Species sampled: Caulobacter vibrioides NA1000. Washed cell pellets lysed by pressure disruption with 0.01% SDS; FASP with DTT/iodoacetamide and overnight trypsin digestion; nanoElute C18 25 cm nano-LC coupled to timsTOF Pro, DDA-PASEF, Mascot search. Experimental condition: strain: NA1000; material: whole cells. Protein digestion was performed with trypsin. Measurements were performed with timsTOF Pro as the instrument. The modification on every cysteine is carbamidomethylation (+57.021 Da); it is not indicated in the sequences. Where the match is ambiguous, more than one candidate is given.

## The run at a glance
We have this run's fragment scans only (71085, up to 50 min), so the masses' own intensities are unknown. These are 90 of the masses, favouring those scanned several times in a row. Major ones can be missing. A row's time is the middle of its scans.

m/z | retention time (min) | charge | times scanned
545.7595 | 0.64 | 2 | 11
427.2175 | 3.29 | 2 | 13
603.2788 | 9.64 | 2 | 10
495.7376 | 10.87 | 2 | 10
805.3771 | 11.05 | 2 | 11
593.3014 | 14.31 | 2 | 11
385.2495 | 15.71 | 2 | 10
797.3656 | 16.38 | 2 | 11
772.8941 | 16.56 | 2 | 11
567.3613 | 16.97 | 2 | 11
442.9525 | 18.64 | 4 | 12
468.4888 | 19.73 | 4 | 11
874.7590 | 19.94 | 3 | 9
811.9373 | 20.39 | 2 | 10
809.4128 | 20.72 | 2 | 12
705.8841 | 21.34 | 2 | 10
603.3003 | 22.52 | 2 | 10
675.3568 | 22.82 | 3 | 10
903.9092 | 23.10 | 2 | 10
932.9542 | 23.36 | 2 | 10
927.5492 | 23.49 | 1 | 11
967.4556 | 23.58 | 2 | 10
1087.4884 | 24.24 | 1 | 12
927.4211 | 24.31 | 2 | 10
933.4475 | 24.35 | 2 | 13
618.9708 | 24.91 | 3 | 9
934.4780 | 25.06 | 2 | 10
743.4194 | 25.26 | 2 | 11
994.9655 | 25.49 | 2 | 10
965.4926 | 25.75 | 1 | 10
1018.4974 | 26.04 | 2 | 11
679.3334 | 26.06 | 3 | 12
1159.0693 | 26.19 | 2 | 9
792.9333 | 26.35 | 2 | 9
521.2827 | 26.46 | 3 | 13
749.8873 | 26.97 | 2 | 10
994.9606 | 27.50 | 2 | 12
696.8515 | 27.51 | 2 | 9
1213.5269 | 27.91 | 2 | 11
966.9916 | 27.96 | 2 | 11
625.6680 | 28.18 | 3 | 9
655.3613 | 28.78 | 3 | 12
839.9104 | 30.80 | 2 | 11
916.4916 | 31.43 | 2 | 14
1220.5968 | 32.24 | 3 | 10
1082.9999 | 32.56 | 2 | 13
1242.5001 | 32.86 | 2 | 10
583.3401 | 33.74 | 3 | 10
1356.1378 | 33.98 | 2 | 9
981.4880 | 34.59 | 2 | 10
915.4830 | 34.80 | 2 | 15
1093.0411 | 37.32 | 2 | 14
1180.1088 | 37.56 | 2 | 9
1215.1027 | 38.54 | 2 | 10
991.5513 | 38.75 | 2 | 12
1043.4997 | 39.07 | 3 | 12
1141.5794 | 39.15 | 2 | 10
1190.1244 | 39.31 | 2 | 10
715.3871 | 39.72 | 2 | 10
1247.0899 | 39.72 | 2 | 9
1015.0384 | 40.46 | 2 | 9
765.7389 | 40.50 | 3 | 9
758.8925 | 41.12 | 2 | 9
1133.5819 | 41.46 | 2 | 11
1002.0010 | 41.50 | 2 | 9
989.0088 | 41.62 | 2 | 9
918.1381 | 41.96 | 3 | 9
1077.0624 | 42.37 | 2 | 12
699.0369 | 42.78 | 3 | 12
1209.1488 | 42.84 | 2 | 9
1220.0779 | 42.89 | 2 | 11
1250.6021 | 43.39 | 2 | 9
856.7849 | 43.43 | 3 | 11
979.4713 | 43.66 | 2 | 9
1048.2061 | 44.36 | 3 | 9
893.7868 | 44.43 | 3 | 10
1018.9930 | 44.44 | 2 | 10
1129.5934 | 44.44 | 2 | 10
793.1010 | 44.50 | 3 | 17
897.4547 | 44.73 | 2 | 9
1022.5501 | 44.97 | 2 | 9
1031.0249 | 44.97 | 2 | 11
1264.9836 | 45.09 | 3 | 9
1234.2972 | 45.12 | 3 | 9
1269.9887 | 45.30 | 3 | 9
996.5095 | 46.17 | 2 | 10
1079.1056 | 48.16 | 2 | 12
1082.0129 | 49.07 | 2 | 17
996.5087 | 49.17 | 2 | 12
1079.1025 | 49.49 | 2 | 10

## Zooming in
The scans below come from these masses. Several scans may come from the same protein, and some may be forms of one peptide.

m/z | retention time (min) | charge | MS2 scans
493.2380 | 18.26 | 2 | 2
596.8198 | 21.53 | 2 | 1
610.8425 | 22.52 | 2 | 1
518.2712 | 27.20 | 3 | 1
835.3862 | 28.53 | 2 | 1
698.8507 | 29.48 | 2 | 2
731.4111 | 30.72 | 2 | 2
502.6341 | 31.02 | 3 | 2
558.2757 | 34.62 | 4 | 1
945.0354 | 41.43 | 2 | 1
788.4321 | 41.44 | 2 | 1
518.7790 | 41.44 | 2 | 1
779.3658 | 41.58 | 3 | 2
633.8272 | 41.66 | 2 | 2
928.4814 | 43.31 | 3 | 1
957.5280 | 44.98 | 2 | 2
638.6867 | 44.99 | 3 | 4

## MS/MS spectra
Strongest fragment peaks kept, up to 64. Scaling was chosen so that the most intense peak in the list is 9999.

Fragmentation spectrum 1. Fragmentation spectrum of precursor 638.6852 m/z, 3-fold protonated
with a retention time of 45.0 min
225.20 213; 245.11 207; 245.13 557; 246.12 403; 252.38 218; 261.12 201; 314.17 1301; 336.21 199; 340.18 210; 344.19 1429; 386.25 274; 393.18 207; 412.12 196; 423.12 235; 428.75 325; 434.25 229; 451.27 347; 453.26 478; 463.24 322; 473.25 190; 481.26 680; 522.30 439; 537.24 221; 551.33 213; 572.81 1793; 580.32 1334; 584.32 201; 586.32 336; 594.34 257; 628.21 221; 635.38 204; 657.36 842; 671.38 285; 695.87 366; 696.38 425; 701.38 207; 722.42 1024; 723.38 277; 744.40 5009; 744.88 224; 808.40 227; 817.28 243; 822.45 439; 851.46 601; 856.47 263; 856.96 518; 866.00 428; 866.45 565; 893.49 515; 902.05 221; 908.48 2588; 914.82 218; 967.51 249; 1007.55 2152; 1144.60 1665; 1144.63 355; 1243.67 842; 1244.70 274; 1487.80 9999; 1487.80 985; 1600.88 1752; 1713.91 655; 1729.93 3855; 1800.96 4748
Potential peptides:
1) IAELPFVHVGESLAYLR, 99%
From: Stalk cross-band protein StpA (stpA, A0A0H3CCF8)
Assigned peaks: internal PF (245.13); b3 (314.17); internal PFV (344.19); y3 (451.27); internal PFVH (481.26); y4 (522.30); y10^2 (572.81); internal PFVHV (580.32); y5 (635.38); b6 (671.38); y12^2 (695.87); y12^2+i (696.38); y6 (722.42); y13^2 (744.40); y7 (851.46); y15-H2O^2 (856.47); y15-NH3^2 (856.96); y8 (908.48); y9 (1007.55); y10 (1144.60); y11 (1243.67); y13 (1487.80); y14 (1600.88); y15 (1729.93); y16 (1800.96)

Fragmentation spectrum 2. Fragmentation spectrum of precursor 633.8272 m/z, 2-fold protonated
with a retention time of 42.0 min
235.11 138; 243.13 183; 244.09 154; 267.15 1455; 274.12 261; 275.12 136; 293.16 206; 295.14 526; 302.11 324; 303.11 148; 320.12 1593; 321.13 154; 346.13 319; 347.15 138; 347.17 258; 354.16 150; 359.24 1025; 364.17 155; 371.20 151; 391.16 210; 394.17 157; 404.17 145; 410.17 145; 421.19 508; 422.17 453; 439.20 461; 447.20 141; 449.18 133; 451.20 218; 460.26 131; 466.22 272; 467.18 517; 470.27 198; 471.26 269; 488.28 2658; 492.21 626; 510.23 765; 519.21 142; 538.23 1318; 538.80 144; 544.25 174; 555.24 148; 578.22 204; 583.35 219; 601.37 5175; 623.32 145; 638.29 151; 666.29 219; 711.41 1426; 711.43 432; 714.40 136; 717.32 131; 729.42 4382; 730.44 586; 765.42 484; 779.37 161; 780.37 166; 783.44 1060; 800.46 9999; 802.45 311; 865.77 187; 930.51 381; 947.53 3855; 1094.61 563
Potential peptides:
1) GDFFAQLELAR, 99%
From: Stalk cross-band protein StpA (stpA, A0A0H3CCF8)
Assigned peaks: internal LE (243.13); internal FF-CO (267.15); internal FF (295.14); b3-H2O (302.11); b3 (320.12); internal FAQ (347.17); y3 (359.24); a4 (439.20); b4-H2O (449.18); internal FAQL (460.26); b4 (467.18); y4-H2O (470.27); y4-NH3 (471.26); y4 (488.28); a5 (510.23); b5 (538.23); y9-H2O^2 (538.80); y5-H2O (583.35); y5 (601.37); a6 (638.29); b6 (666.29); y6-H2O (711.41); y6 (729.42); b7 (779.37); y7-NH3 (783.44); y7 (800.46); y8-NH3 (930.51); y8 (947.53); y9 (1094.61)

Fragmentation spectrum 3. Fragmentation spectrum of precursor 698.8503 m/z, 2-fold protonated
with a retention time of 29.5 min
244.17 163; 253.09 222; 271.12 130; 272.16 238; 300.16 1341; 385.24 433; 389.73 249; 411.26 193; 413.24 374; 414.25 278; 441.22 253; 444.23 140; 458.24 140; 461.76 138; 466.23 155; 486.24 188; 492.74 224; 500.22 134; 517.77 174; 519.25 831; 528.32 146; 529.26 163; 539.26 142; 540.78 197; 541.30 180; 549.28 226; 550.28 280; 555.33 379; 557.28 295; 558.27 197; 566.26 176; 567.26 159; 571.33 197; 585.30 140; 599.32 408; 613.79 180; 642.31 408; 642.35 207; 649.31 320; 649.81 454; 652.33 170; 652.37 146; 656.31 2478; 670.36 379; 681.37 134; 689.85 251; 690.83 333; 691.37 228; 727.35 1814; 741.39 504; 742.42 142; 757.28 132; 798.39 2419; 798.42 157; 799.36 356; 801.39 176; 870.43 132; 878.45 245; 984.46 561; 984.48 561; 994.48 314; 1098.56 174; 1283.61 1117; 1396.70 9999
Potential peptides:
1) IGELWAAHDATGR, 99%
From: Chromosomal replication initiator protein DnaA (dnaA, B8GWW5)
Assigned peaks: internal HD (253.09); a3 (272.16); b3 (300.16); a4 (385.24); b4 (413.24); y9^2 (492.74); y5 (519.25); y10^2 (549.28); b5 (599.32); y11^2 (613.79); y12^2 (642.31); y6 (656.31); b6 (670.36); precursor-H2O^2 (689.85); y7 (727.35); b7 (741.39); y8 (798.39); b8 (878.45); y9 (984.46); y12 (1283.61); precursor (1396.70)

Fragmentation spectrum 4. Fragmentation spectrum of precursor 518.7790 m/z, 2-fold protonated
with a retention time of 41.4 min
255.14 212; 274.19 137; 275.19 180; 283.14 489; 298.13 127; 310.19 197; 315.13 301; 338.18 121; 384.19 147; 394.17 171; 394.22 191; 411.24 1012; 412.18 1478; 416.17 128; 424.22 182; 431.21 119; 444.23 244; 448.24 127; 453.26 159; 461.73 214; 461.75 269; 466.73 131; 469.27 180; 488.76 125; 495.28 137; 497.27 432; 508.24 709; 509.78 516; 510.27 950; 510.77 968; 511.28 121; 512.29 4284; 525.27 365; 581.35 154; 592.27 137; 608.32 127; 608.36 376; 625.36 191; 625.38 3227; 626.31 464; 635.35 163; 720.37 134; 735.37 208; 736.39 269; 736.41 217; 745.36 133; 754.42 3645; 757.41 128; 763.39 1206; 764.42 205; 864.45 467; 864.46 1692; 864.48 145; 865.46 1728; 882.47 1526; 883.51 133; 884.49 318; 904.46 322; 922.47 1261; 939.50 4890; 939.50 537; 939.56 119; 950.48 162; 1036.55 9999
Potential peptides:
1) PGQEITHVR, 99%
From: Arginine N-succinyltransferase, beta chain (CCNA_00617, A0A0H3C7E0)
Assigned peaks: a3 (255.14); y2 (274.19); b3 (283.14); internal GQE (315.13); internal THV (338.18); a4 (384.19); b4-H2O (394.17); y3-NH3 (394.22); y3 (411.24); b4 (412.18); y8-NH3^2 (461.75); a5 (497.27); b5-NH3 (508.24); precursor-H2O^2 (509.78); precursor-NH3^2 (510.27); precursor-NH3^2+i (510.77); y4 (512.29); b5 (525.27); y5-NH3 (608.36); y5 (625.38); b6 (626.31); y6-H2O (736.41); b7-H2O (745.36); y6 (754.42); b7 (763.39); y7-H2O (864.46); y7-NH3 (865.46); y7 (882.47); y8-NH3 (922.47); y8 (939.50); precursor (1036.55)

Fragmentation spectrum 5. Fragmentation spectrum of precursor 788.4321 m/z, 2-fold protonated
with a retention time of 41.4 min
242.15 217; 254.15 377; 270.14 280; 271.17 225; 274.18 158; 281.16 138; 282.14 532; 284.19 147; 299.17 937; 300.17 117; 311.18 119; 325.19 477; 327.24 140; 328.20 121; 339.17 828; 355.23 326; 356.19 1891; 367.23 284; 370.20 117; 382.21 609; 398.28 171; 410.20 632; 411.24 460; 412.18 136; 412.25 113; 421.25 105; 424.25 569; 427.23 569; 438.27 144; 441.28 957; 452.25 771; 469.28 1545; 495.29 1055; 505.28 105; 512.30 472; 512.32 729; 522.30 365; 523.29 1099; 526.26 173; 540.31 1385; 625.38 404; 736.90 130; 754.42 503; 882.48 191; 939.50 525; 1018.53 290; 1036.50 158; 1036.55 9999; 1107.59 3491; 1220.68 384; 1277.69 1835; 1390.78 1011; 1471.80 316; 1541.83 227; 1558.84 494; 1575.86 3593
Against scan 4, the neutral mass is about 539.31 Da heavier. Shared peaks include scan 4's y2, y3, y4, y5, y6, y7 and y8.
Potential peptides:
1) NALGLAPGQEITHVR, 99%
From: Arginine N-succinyltransferase, beta chain (CCNA_00617, A0A0H3C7E0)
Assigned peaks: internal ALG (242.15); a3 (271.17); y2 (274.18); b3-H2O (281.16); b3-NH3 (282.14); b3 (299.17); a4 (328.20); b4-NH3 (339.17); internal ALGL (355.23); b4 (356.19); y3 (411.24); internal PGQE (412.18); a5 (441.28); b5-NH3 (452.25); b5 (469.28); y4 (512.30); a6 (512.32); b6-H2O (522.30); b6-NH3 (523.29); b6 (540.31); y5 (625.38); y6 (754.42); y7 (882.48); y8 (939.50); y9 (1036.55); y10 (1107.59); y11 (1220.68); y12 (1277.69); y13 (1390.78); precursor (1575.86)

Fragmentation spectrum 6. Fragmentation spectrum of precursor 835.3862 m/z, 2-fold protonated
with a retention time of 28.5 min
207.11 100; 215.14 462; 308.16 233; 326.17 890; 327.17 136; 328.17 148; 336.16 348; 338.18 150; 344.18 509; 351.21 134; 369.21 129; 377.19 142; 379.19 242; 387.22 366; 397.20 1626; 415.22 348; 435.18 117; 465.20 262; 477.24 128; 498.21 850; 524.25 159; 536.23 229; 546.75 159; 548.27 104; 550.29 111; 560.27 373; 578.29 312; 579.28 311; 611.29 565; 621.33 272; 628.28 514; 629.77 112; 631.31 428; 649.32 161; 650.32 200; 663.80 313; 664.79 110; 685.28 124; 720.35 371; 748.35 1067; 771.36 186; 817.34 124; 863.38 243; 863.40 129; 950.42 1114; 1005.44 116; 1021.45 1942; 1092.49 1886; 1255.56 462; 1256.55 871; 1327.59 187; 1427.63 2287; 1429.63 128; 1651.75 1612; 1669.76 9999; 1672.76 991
Potential peptides:
1) EITAYAASDHLCYR, 99%
From: ATP12 family chaperone protein (CCNA_02056, A0A0H3C829)
Assigned peaks: a2 (215.14); b3-H2O (326.17); internal TAY (336.16); y2 (338.18); b3 (344.18); b4-H2O (397.20); b4 (415.22); y3 (498.21); y9^2 (546.75); a5 (550.29); b5-H2O (560.27); b5 (578.29); y4 (611.29); a6 (621.33); y10^2 (628.28); b6-H2O (631.31); b6 (649.32); y11^2 (663.80); b7 (720.35); y5 (748.35); y6 (863.38); y7 (950.42); y8 (1021.45); y9 (1092.49); y10 (1255.56); y12 (1427.63); precursor (1669.76)

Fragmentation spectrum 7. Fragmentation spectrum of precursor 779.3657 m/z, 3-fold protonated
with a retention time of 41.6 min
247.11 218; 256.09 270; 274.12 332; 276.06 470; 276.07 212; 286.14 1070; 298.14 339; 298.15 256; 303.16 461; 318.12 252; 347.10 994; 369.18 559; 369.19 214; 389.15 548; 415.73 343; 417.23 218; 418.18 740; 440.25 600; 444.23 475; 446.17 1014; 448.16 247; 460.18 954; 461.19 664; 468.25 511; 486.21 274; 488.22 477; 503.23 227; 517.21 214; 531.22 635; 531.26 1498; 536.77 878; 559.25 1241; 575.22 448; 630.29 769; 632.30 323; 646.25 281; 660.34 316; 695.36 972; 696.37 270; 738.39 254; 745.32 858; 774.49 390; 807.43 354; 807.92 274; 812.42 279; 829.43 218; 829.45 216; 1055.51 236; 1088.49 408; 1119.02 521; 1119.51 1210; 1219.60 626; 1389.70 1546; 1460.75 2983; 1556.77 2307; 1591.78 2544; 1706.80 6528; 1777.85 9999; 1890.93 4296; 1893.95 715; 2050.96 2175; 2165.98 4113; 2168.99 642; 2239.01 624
Potential peptides:
1) VADCLADMAAVFGADRPAAVCR, 99%
From: Ribosomal RNA small subunit methyltransferase I (rsmI, A0A0H3C5A7)
Assigned peaks: internal CL (274.12); b3 (286.14); internal ADC (347.10); internal DRP (369.19); internal DCL (389.15); a4 (418.18); b4 (446.17); internal ADCL (460.18); a5 (531.26); y10^2 (536.77); b5 (559.25); b6 (630.29); y13^2 (695.36); b7 (745.32); y7-NH3 (812.42); y7 (829.45); y10-NH3 (1055.51); y21^2 (1119.02); y21^2+i (1119.51); y11 (1219.60); y13 (1389.70); y14 (1460.75); y15 (1591.78); y16 (1706.80); y17 (1777.85); y18 (1890.93); y19 (2050.96); y20 (2165.98)

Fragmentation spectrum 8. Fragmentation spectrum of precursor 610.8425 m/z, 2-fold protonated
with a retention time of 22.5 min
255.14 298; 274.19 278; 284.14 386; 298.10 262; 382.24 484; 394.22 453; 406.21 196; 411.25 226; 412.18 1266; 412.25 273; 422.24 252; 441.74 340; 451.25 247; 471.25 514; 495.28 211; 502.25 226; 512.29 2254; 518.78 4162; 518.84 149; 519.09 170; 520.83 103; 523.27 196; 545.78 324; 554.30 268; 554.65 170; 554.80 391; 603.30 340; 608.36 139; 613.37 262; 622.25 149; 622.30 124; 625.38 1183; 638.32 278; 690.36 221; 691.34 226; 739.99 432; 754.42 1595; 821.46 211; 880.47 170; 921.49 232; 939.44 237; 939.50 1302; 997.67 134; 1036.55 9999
Compared with scan 4, this peptide measures about 184.13 Da heavier. Shared peaks include that scan's y2, y3, y4, y5, y6 and y8.
Potential peptides:
1) LAPGQEITHVR, 99%
From: Arginine N-succinyltransferase, beta chain (CCNA_00617, A0A0H3C7E0)
Assigned peaks: y2 (274.19); y3-NH3 (394.22); y3 (411.25); internal PGQE (412.18); y7^2 (441.74); y4 (512.29); y9^2 (518.78); y10-NH3^2 (545.78); y10^2 (554.30); y5 (625.38); y6 (754.42); y8-H2O (921.49); y8 (939.50); y9 (1036.55)

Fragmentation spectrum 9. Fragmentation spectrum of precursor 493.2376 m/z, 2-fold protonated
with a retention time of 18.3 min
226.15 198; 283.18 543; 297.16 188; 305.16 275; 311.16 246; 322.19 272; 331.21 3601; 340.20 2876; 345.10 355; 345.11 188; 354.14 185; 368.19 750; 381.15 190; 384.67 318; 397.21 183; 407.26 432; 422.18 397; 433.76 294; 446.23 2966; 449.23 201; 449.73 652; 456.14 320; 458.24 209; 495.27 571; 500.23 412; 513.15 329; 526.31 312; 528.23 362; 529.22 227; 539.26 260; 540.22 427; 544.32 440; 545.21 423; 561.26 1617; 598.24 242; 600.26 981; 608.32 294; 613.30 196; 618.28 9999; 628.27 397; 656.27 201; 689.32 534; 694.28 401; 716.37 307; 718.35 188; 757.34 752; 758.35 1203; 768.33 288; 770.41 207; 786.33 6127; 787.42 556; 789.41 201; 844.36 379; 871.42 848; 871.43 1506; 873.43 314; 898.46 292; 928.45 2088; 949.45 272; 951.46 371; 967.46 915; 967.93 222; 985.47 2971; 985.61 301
Potential peptides:
1) GGLS[-18.0106]AGDDGVR, 90%
From: Arginine N-succinyltransferase, beta chain (CCNA_00617, A0A0H3C7E0)
Assigned peaks: b4 (297.16); y3 (331.21); a5 (340.20); b5 (368.19); y4 (446.23); y5 (561.26); y6 (618.28); y7 (689.32); b9-H2O (694.28); y8 (758.35); y9 (871.43); y10 (928.45); precursor (985.47)

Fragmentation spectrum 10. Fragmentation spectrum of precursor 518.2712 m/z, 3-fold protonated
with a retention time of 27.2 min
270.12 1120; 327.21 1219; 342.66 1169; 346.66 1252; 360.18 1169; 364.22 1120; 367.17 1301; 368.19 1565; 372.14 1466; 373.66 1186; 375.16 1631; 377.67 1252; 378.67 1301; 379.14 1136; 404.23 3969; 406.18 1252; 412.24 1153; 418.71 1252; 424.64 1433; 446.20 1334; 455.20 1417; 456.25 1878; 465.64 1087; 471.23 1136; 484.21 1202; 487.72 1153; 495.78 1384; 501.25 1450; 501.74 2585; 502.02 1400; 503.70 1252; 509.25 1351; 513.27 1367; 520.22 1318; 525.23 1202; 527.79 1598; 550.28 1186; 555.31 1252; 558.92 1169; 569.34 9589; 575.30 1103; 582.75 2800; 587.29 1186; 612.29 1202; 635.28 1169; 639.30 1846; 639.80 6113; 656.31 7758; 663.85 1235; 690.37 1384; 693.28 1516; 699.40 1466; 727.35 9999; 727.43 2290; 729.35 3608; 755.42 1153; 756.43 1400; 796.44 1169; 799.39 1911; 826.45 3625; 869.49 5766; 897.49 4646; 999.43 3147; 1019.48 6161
Relative to scan 3, this peptide measures about 156.11 Da heavier. The peaks in common include scan 3's y6 and y7. Moved by the same mass: that scan's b4 to 569.34 (b5 here), b5 to 755.42 (b6 here), b6 to 826.45 (b7 here), b7 to 897.49 (b8 here).
Potential peptides:
1) RIGELWAAHDATGR, 90%
From: Chromosomal replication initiator protein DnaA (dnaA, B8GWW5)
Assigned peaks: b3 (327.21); y4 (404.23); y5-H2O (501.25); b5 (569.34); b10^2 (575.30); y6 (656.31); y7 (727.35); a6 (727.43); b6 (755.42); b7 (826.45); a8 (869.49); b8 (897.49)

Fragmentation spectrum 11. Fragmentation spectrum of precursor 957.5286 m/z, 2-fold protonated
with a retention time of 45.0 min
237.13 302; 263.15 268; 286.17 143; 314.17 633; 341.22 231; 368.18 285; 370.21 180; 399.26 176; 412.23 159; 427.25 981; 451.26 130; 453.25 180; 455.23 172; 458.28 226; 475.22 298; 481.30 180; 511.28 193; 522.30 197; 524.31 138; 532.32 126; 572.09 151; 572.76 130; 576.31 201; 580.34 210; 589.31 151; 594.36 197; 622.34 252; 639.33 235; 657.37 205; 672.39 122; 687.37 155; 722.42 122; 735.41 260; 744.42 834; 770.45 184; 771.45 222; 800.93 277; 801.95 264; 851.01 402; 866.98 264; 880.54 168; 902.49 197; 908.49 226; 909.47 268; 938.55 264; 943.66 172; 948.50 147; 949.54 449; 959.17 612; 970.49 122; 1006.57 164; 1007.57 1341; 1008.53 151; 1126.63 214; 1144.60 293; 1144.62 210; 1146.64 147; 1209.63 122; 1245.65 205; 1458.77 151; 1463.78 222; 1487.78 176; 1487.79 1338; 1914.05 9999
Same neutral mass as scan 1, at another charge and at about the same time. The peaks in common include that scan's b3, y3, y4, y6, y8, y10, y13 and y13^2.
Potential peptides:
1) IAELPFVHVGESLAYLR, 99%
From: Stalk cross-band protein StpA (stpA, A0A0H3CCF8)
Assigned peaks: a3 (286.17); b3 (314.17); a4 (399.26); b4 (427.25); y3 (451.26); y4 (522.30); b5 (524.31); y11^2 (622.34); y12-NH3^2 (687.37); y6 (722.42); y13-H2O^2 (735.41); y13^2 (744.42); b7 (770.45); y14^2 (800.93); y8 (908.49); b9 (1006.57); y10 (1144.62); b14 (1463.78); y13 (1487.79); precursor (1914.05)

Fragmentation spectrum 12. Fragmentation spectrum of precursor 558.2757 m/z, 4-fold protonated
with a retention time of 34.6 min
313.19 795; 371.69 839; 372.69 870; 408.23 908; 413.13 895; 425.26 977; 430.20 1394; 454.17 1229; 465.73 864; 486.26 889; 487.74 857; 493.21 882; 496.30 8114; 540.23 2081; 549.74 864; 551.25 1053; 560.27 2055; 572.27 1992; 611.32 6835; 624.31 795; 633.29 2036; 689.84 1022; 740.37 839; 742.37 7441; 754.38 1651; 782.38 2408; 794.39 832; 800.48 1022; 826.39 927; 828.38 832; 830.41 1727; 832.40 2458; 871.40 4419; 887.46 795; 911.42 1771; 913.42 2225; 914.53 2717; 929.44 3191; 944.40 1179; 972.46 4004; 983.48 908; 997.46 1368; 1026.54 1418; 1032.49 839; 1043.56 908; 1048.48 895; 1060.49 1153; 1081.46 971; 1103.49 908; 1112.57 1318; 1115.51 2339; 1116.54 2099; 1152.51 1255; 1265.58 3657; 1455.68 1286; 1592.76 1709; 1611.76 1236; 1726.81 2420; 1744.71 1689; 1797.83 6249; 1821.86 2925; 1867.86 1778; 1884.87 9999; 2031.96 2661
Potential peptides:
1) VVFSADRPPSAMTEMDAHLR, 99%
From: Chromosomal replication initiator protein DnaA (dnaA, B8GWW5)
Assigned peaks: y6^2 (371.69); y3-NH3 (408.23); y3 (425.26); internal SADR (430.20); y4 (496.30); y5 (611.32); y6 (742.37); y7 (871.40); y8 (972.46); y9 (1103.49); y13 (1455.68); y14 (1611.76); y15 (1726.81); y16 (1797.83); y17-NH3 (1867.86); y17 (1884.87); y18 (2031.96)

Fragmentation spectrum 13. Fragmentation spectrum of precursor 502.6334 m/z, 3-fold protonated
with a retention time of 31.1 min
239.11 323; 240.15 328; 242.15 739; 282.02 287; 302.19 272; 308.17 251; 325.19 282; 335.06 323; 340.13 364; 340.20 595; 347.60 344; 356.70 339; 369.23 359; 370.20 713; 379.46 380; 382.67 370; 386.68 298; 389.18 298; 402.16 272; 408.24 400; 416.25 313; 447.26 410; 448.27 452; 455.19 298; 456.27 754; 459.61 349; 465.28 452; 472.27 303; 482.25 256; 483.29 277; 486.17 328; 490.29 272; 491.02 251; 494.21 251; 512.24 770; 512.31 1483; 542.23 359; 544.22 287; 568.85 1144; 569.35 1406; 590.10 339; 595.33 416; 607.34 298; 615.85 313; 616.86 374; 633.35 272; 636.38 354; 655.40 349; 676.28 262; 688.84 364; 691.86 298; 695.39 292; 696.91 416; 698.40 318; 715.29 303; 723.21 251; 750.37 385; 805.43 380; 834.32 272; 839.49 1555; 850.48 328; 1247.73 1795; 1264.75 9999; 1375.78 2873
Potential peptides:
1) LQQLLAQVSRPPR, 99%
From: Stalk cross-band protein StpA (stpA, A0A0H3CCF8)
Assigned peaks: b2 (242.15); y3 (369.23); b3 (370.20); y8-NH3^2 (447.26); b4-H2O (465.28); b4 (483.29); y9^2 (512.31); y10^2 (568.85); y10^2+i (569.35); y5-NH3 (595.33); y12^2 (696.91); y7 (839.49); y11-NH3 (1247.73); y11 (1264.75); y12-NH3 (1375.78)

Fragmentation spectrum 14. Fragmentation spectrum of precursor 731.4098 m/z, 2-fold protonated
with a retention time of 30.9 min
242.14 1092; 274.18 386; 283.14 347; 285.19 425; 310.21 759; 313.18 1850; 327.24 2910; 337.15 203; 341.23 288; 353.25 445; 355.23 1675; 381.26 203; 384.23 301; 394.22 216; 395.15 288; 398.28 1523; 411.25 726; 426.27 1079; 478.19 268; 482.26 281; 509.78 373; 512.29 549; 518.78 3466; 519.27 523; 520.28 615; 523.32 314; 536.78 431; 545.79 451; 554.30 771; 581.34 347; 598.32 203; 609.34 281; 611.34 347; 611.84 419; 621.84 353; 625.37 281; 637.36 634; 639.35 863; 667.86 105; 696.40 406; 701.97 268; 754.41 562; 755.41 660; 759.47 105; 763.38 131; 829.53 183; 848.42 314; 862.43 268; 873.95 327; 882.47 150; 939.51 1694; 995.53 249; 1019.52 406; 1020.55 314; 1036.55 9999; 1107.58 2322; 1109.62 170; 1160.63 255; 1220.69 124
Relative to scan 5, this peptide measures about 114.04 Da lighter. The peaks in common include that scan's y3, y4, y5, y7, y8, y9, y10 and y11. Shifted by that mass: scan 5's b5 to 355.23 (b4 here), b6 to 426.27 (b5 here).
Potential peptides:
1) ALGLAPGQEITHVR, 99%
From: Arginine N-succinyltransferase, beta chain (CCNA_00617, A0A0H3C7E0)
Assigned peaks: y2 (274.18); internal PGQ (283.14); a4 (327.24); b4 (355.23); y3-NH3 (394.22); y3 (411.25); b5 (426.27); y9-H2O^2 (509.78); y4 (512.29); y9^2 (518.78); b6 (523.32); y10-NH3^2 (545.79); y10^2 (554.30); y5 (625.37); y12^2 (639.35); y7 (882.47); y8 (939.51); y9-NH3 (1019.52); y9 (1036.55); y10 (1107.58); y11 (1220.69)

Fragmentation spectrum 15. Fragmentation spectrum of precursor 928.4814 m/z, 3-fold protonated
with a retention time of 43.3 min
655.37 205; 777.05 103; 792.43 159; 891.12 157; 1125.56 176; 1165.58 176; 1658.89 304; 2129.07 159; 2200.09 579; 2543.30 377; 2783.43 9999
Potential peptides:
1) IQTLGAAHGFEPSIRPEVMQFLADR, 60%
From: Chromosomal replication initiator protein DnaA (dnaA, B8GWW5), if the peptide is right
Assigned peaks: b7 (655.37); b8 (792.43); b11 (1125.56); y14 (1658.89); y18 (2129.07); y19 (2200.09); precursor (2783.43)

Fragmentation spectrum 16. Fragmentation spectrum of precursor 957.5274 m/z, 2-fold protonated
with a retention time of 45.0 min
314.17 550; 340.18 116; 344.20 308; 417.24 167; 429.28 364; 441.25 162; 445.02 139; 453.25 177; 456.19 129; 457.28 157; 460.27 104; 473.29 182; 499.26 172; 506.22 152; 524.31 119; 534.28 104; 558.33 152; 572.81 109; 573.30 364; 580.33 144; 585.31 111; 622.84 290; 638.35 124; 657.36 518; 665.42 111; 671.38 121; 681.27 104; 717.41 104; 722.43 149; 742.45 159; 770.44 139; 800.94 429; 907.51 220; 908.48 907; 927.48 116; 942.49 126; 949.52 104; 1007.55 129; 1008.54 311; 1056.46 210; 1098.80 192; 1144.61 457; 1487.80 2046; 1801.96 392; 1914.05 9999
The same precursor as scan 11 and at about the same time. Shared peaks include that scan's b3, b5, b7, y6, y8, y10, y13 and y14^2.
Potential peptides:
1) IAELPFVHVGESLAYLR, 99%
From: Stalk cross-band protein StpA (stpA, A0A0H3CCF8)
Assigned peaks: b3 (314.17); internal PFV (344.20); internal LPFV (457.28); b5 (524.31); y10^2 (572.81); internal PFVHV (580.33); b6 (671.38); y6 (722.43); a7 (742.45); b7 (770.44); y14^2 (800.94); b8 (907.51); y8 (908.48); y9 (1007.55); y10 (1144.61); y13 (1487.80); precursor (1914.05)

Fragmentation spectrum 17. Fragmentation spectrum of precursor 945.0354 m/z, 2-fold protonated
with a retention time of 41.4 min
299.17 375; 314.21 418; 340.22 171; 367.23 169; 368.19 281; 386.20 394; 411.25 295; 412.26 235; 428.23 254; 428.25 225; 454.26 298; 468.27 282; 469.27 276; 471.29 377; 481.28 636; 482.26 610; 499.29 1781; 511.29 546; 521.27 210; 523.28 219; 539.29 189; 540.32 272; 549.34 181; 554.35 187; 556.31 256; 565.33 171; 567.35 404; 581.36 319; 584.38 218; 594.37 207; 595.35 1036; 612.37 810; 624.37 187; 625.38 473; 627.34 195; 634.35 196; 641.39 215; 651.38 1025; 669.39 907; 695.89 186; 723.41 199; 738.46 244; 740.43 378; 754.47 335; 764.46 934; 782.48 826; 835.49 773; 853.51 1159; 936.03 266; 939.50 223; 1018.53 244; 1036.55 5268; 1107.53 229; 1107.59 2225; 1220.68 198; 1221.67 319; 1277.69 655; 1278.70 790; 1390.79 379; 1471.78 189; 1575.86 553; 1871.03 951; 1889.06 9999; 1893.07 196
Relative to scan 5, this peptide measures about 313.21 Da heavier. Recurring here: that scan's y3, y5, y8, y9, y10, y11, y12 and y13. Shifted by that mass: scan 5's b3 to 612.37 (b6 here), b4 to 669.39 (b7 here), b5 to 782.48 (b8 here), b6 to 853.51 (b9 here).
Potential peptides:
1) SLINALGLAPGQEITHVR, 99%
From: Arginine N-succinyltransferase, beta chain (CCNA_00617, A0A0H3C7E0)
Assigned peaks: internal INA (299.17); b3 (314.21); y3 (411.25); b4 (428.25); a5 (471.29); b5-H2O (481.28); b5-NH3 (482.26); b5 (499.29); a6 (584.38); b6-H2O (594.37); b6 (612.37); y5 (625.38); b7-H2O (651.38); b7 (669.39); y13^2 (695.89); b8-H2O (764.46); b8 (782.48); b9-H2O (835.49); b9 (853.51); precursor-H2O^2 (936.03); y8 (939.50); y9-H2O (1018.53); y9 (1036.55); y10 (1107.59); y11 (1220.68); y12 (1277.69); y12+i (1278.70); y13 (1390.79); y15 (1575.86); precursor (1889.06)

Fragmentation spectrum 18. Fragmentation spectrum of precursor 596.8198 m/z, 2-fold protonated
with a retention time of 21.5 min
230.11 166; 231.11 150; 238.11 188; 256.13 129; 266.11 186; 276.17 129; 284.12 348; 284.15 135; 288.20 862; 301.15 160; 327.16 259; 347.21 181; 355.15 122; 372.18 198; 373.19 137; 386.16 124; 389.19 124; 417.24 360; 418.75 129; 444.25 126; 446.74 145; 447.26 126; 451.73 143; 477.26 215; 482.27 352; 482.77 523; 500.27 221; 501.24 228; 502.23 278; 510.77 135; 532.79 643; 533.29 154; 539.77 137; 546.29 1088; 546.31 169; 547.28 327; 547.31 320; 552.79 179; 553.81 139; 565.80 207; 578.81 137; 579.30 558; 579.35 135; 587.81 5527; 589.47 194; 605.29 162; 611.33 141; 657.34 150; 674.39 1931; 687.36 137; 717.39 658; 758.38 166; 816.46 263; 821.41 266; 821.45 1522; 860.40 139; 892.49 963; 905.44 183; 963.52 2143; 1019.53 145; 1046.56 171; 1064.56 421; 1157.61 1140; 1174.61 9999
Potential peptides:
1) QTAAFKEELR, 99%
From: Chromosomal replication initiator protein DnaA (dnaA, B8GWW5)
Assigned peaks: b2 (230.11); b3-NH3 (284.12); y2 (288.20); b3 (301.15); internal AFK (347.21); b4 (372.18); y3 (417.24); y7^2 (446.74); y8^2 (482.27); internal KEEL (500.27); b5-H2O (501.24); b5-NH3 (502.23); y9^2 (532.79); y4 (546.29); precursor-H2O^2 (587.81); y5 (674.39); b7-H2O (758.38); y6 (821.45); y7 (892.49); b8 (905.44); y8 (963.52); y9-H2O (1046.56); y9 (1064.56)

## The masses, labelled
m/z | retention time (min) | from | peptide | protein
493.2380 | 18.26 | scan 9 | GGLS[-18.0106]AGDDGVR | Arginine N-succinyltransferase, beta chain (A0A0H3C7E0)
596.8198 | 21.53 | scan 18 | QTAAFKEELR | dnaA
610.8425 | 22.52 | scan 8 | LAPGQEITHVR | Arginine N-succinyltransferase, beta chain (A0A0H3C7E0)
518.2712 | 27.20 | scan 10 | RIGELWAAHDATGR | dnaA
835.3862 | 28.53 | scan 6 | EITAYAASDHLCYR | ATP12 family chaperone protein (A0A0H3C829)
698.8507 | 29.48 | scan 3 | IGELWAAHDATGR | dnaA
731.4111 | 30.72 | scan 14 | ALGLAPGQEITHVR | Arginine N-succinyltransferase, beta chain (A0A0H3C7E0)
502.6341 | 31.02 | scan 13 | LQQLLAQVSRPPR | stpA
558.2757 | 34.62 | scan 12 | VVFSADRPPSAMTEMDAHLR | dnaA
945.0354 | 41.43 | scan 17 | SLINALGLAPGQEITHVR | Arginine N-succinyltransferase, beta chain (A0A0H3C7E0)
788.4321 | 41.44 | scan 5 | NALGLAPGQEITHVR | Arginine N-succinyltransferase, beta chain (A0A0H3C7E0)
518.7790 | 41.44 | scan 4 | PGQEITHVR | Arginine N-succinyltransferase, beta chain (A0A0H3C7E0)
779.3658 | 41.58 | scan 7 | VADCLADMAAVFGADRPAAVCR | rsmI
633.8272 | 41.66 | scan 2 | GDFFAQLELAR | stpA
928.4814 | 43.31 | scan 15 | IQTLGAAHGFEPSIRPEVMQFLADR (uncertain) | dnaA, if the peptide is right
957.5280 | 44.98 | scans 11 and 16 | IAELPFVHVGESLAYLR | stpA
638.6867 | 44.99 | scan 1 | IAELPFVHVGESLAYLR | stpA

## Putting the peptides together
- Scans 1, 2, 11, 13 and 16: 3 peptides of Stalk cross-band protein StpA (stpA, A0A0H3CCF8). These scans cover residues 93-103, 328-344 and 474-486 of its 533 residues.
- Scans 3, 10, 12 and 18: 4 peptides of Chromosomal replication initiator protein DnaA (dnaA, B8GWW5). These scans cover residues 80-93, 235-244 and 281-300 of its 490 residues. Scan 15 may belong here too.
- Scans 4, 5, 8, 9, 14 and 17: 6 peptides of Arginine N-succinyltransferase, beta chain (CCNA_00617, A0A0H3C7E0). These scans cover residues 315-325 and 329-346 of its 347 residues.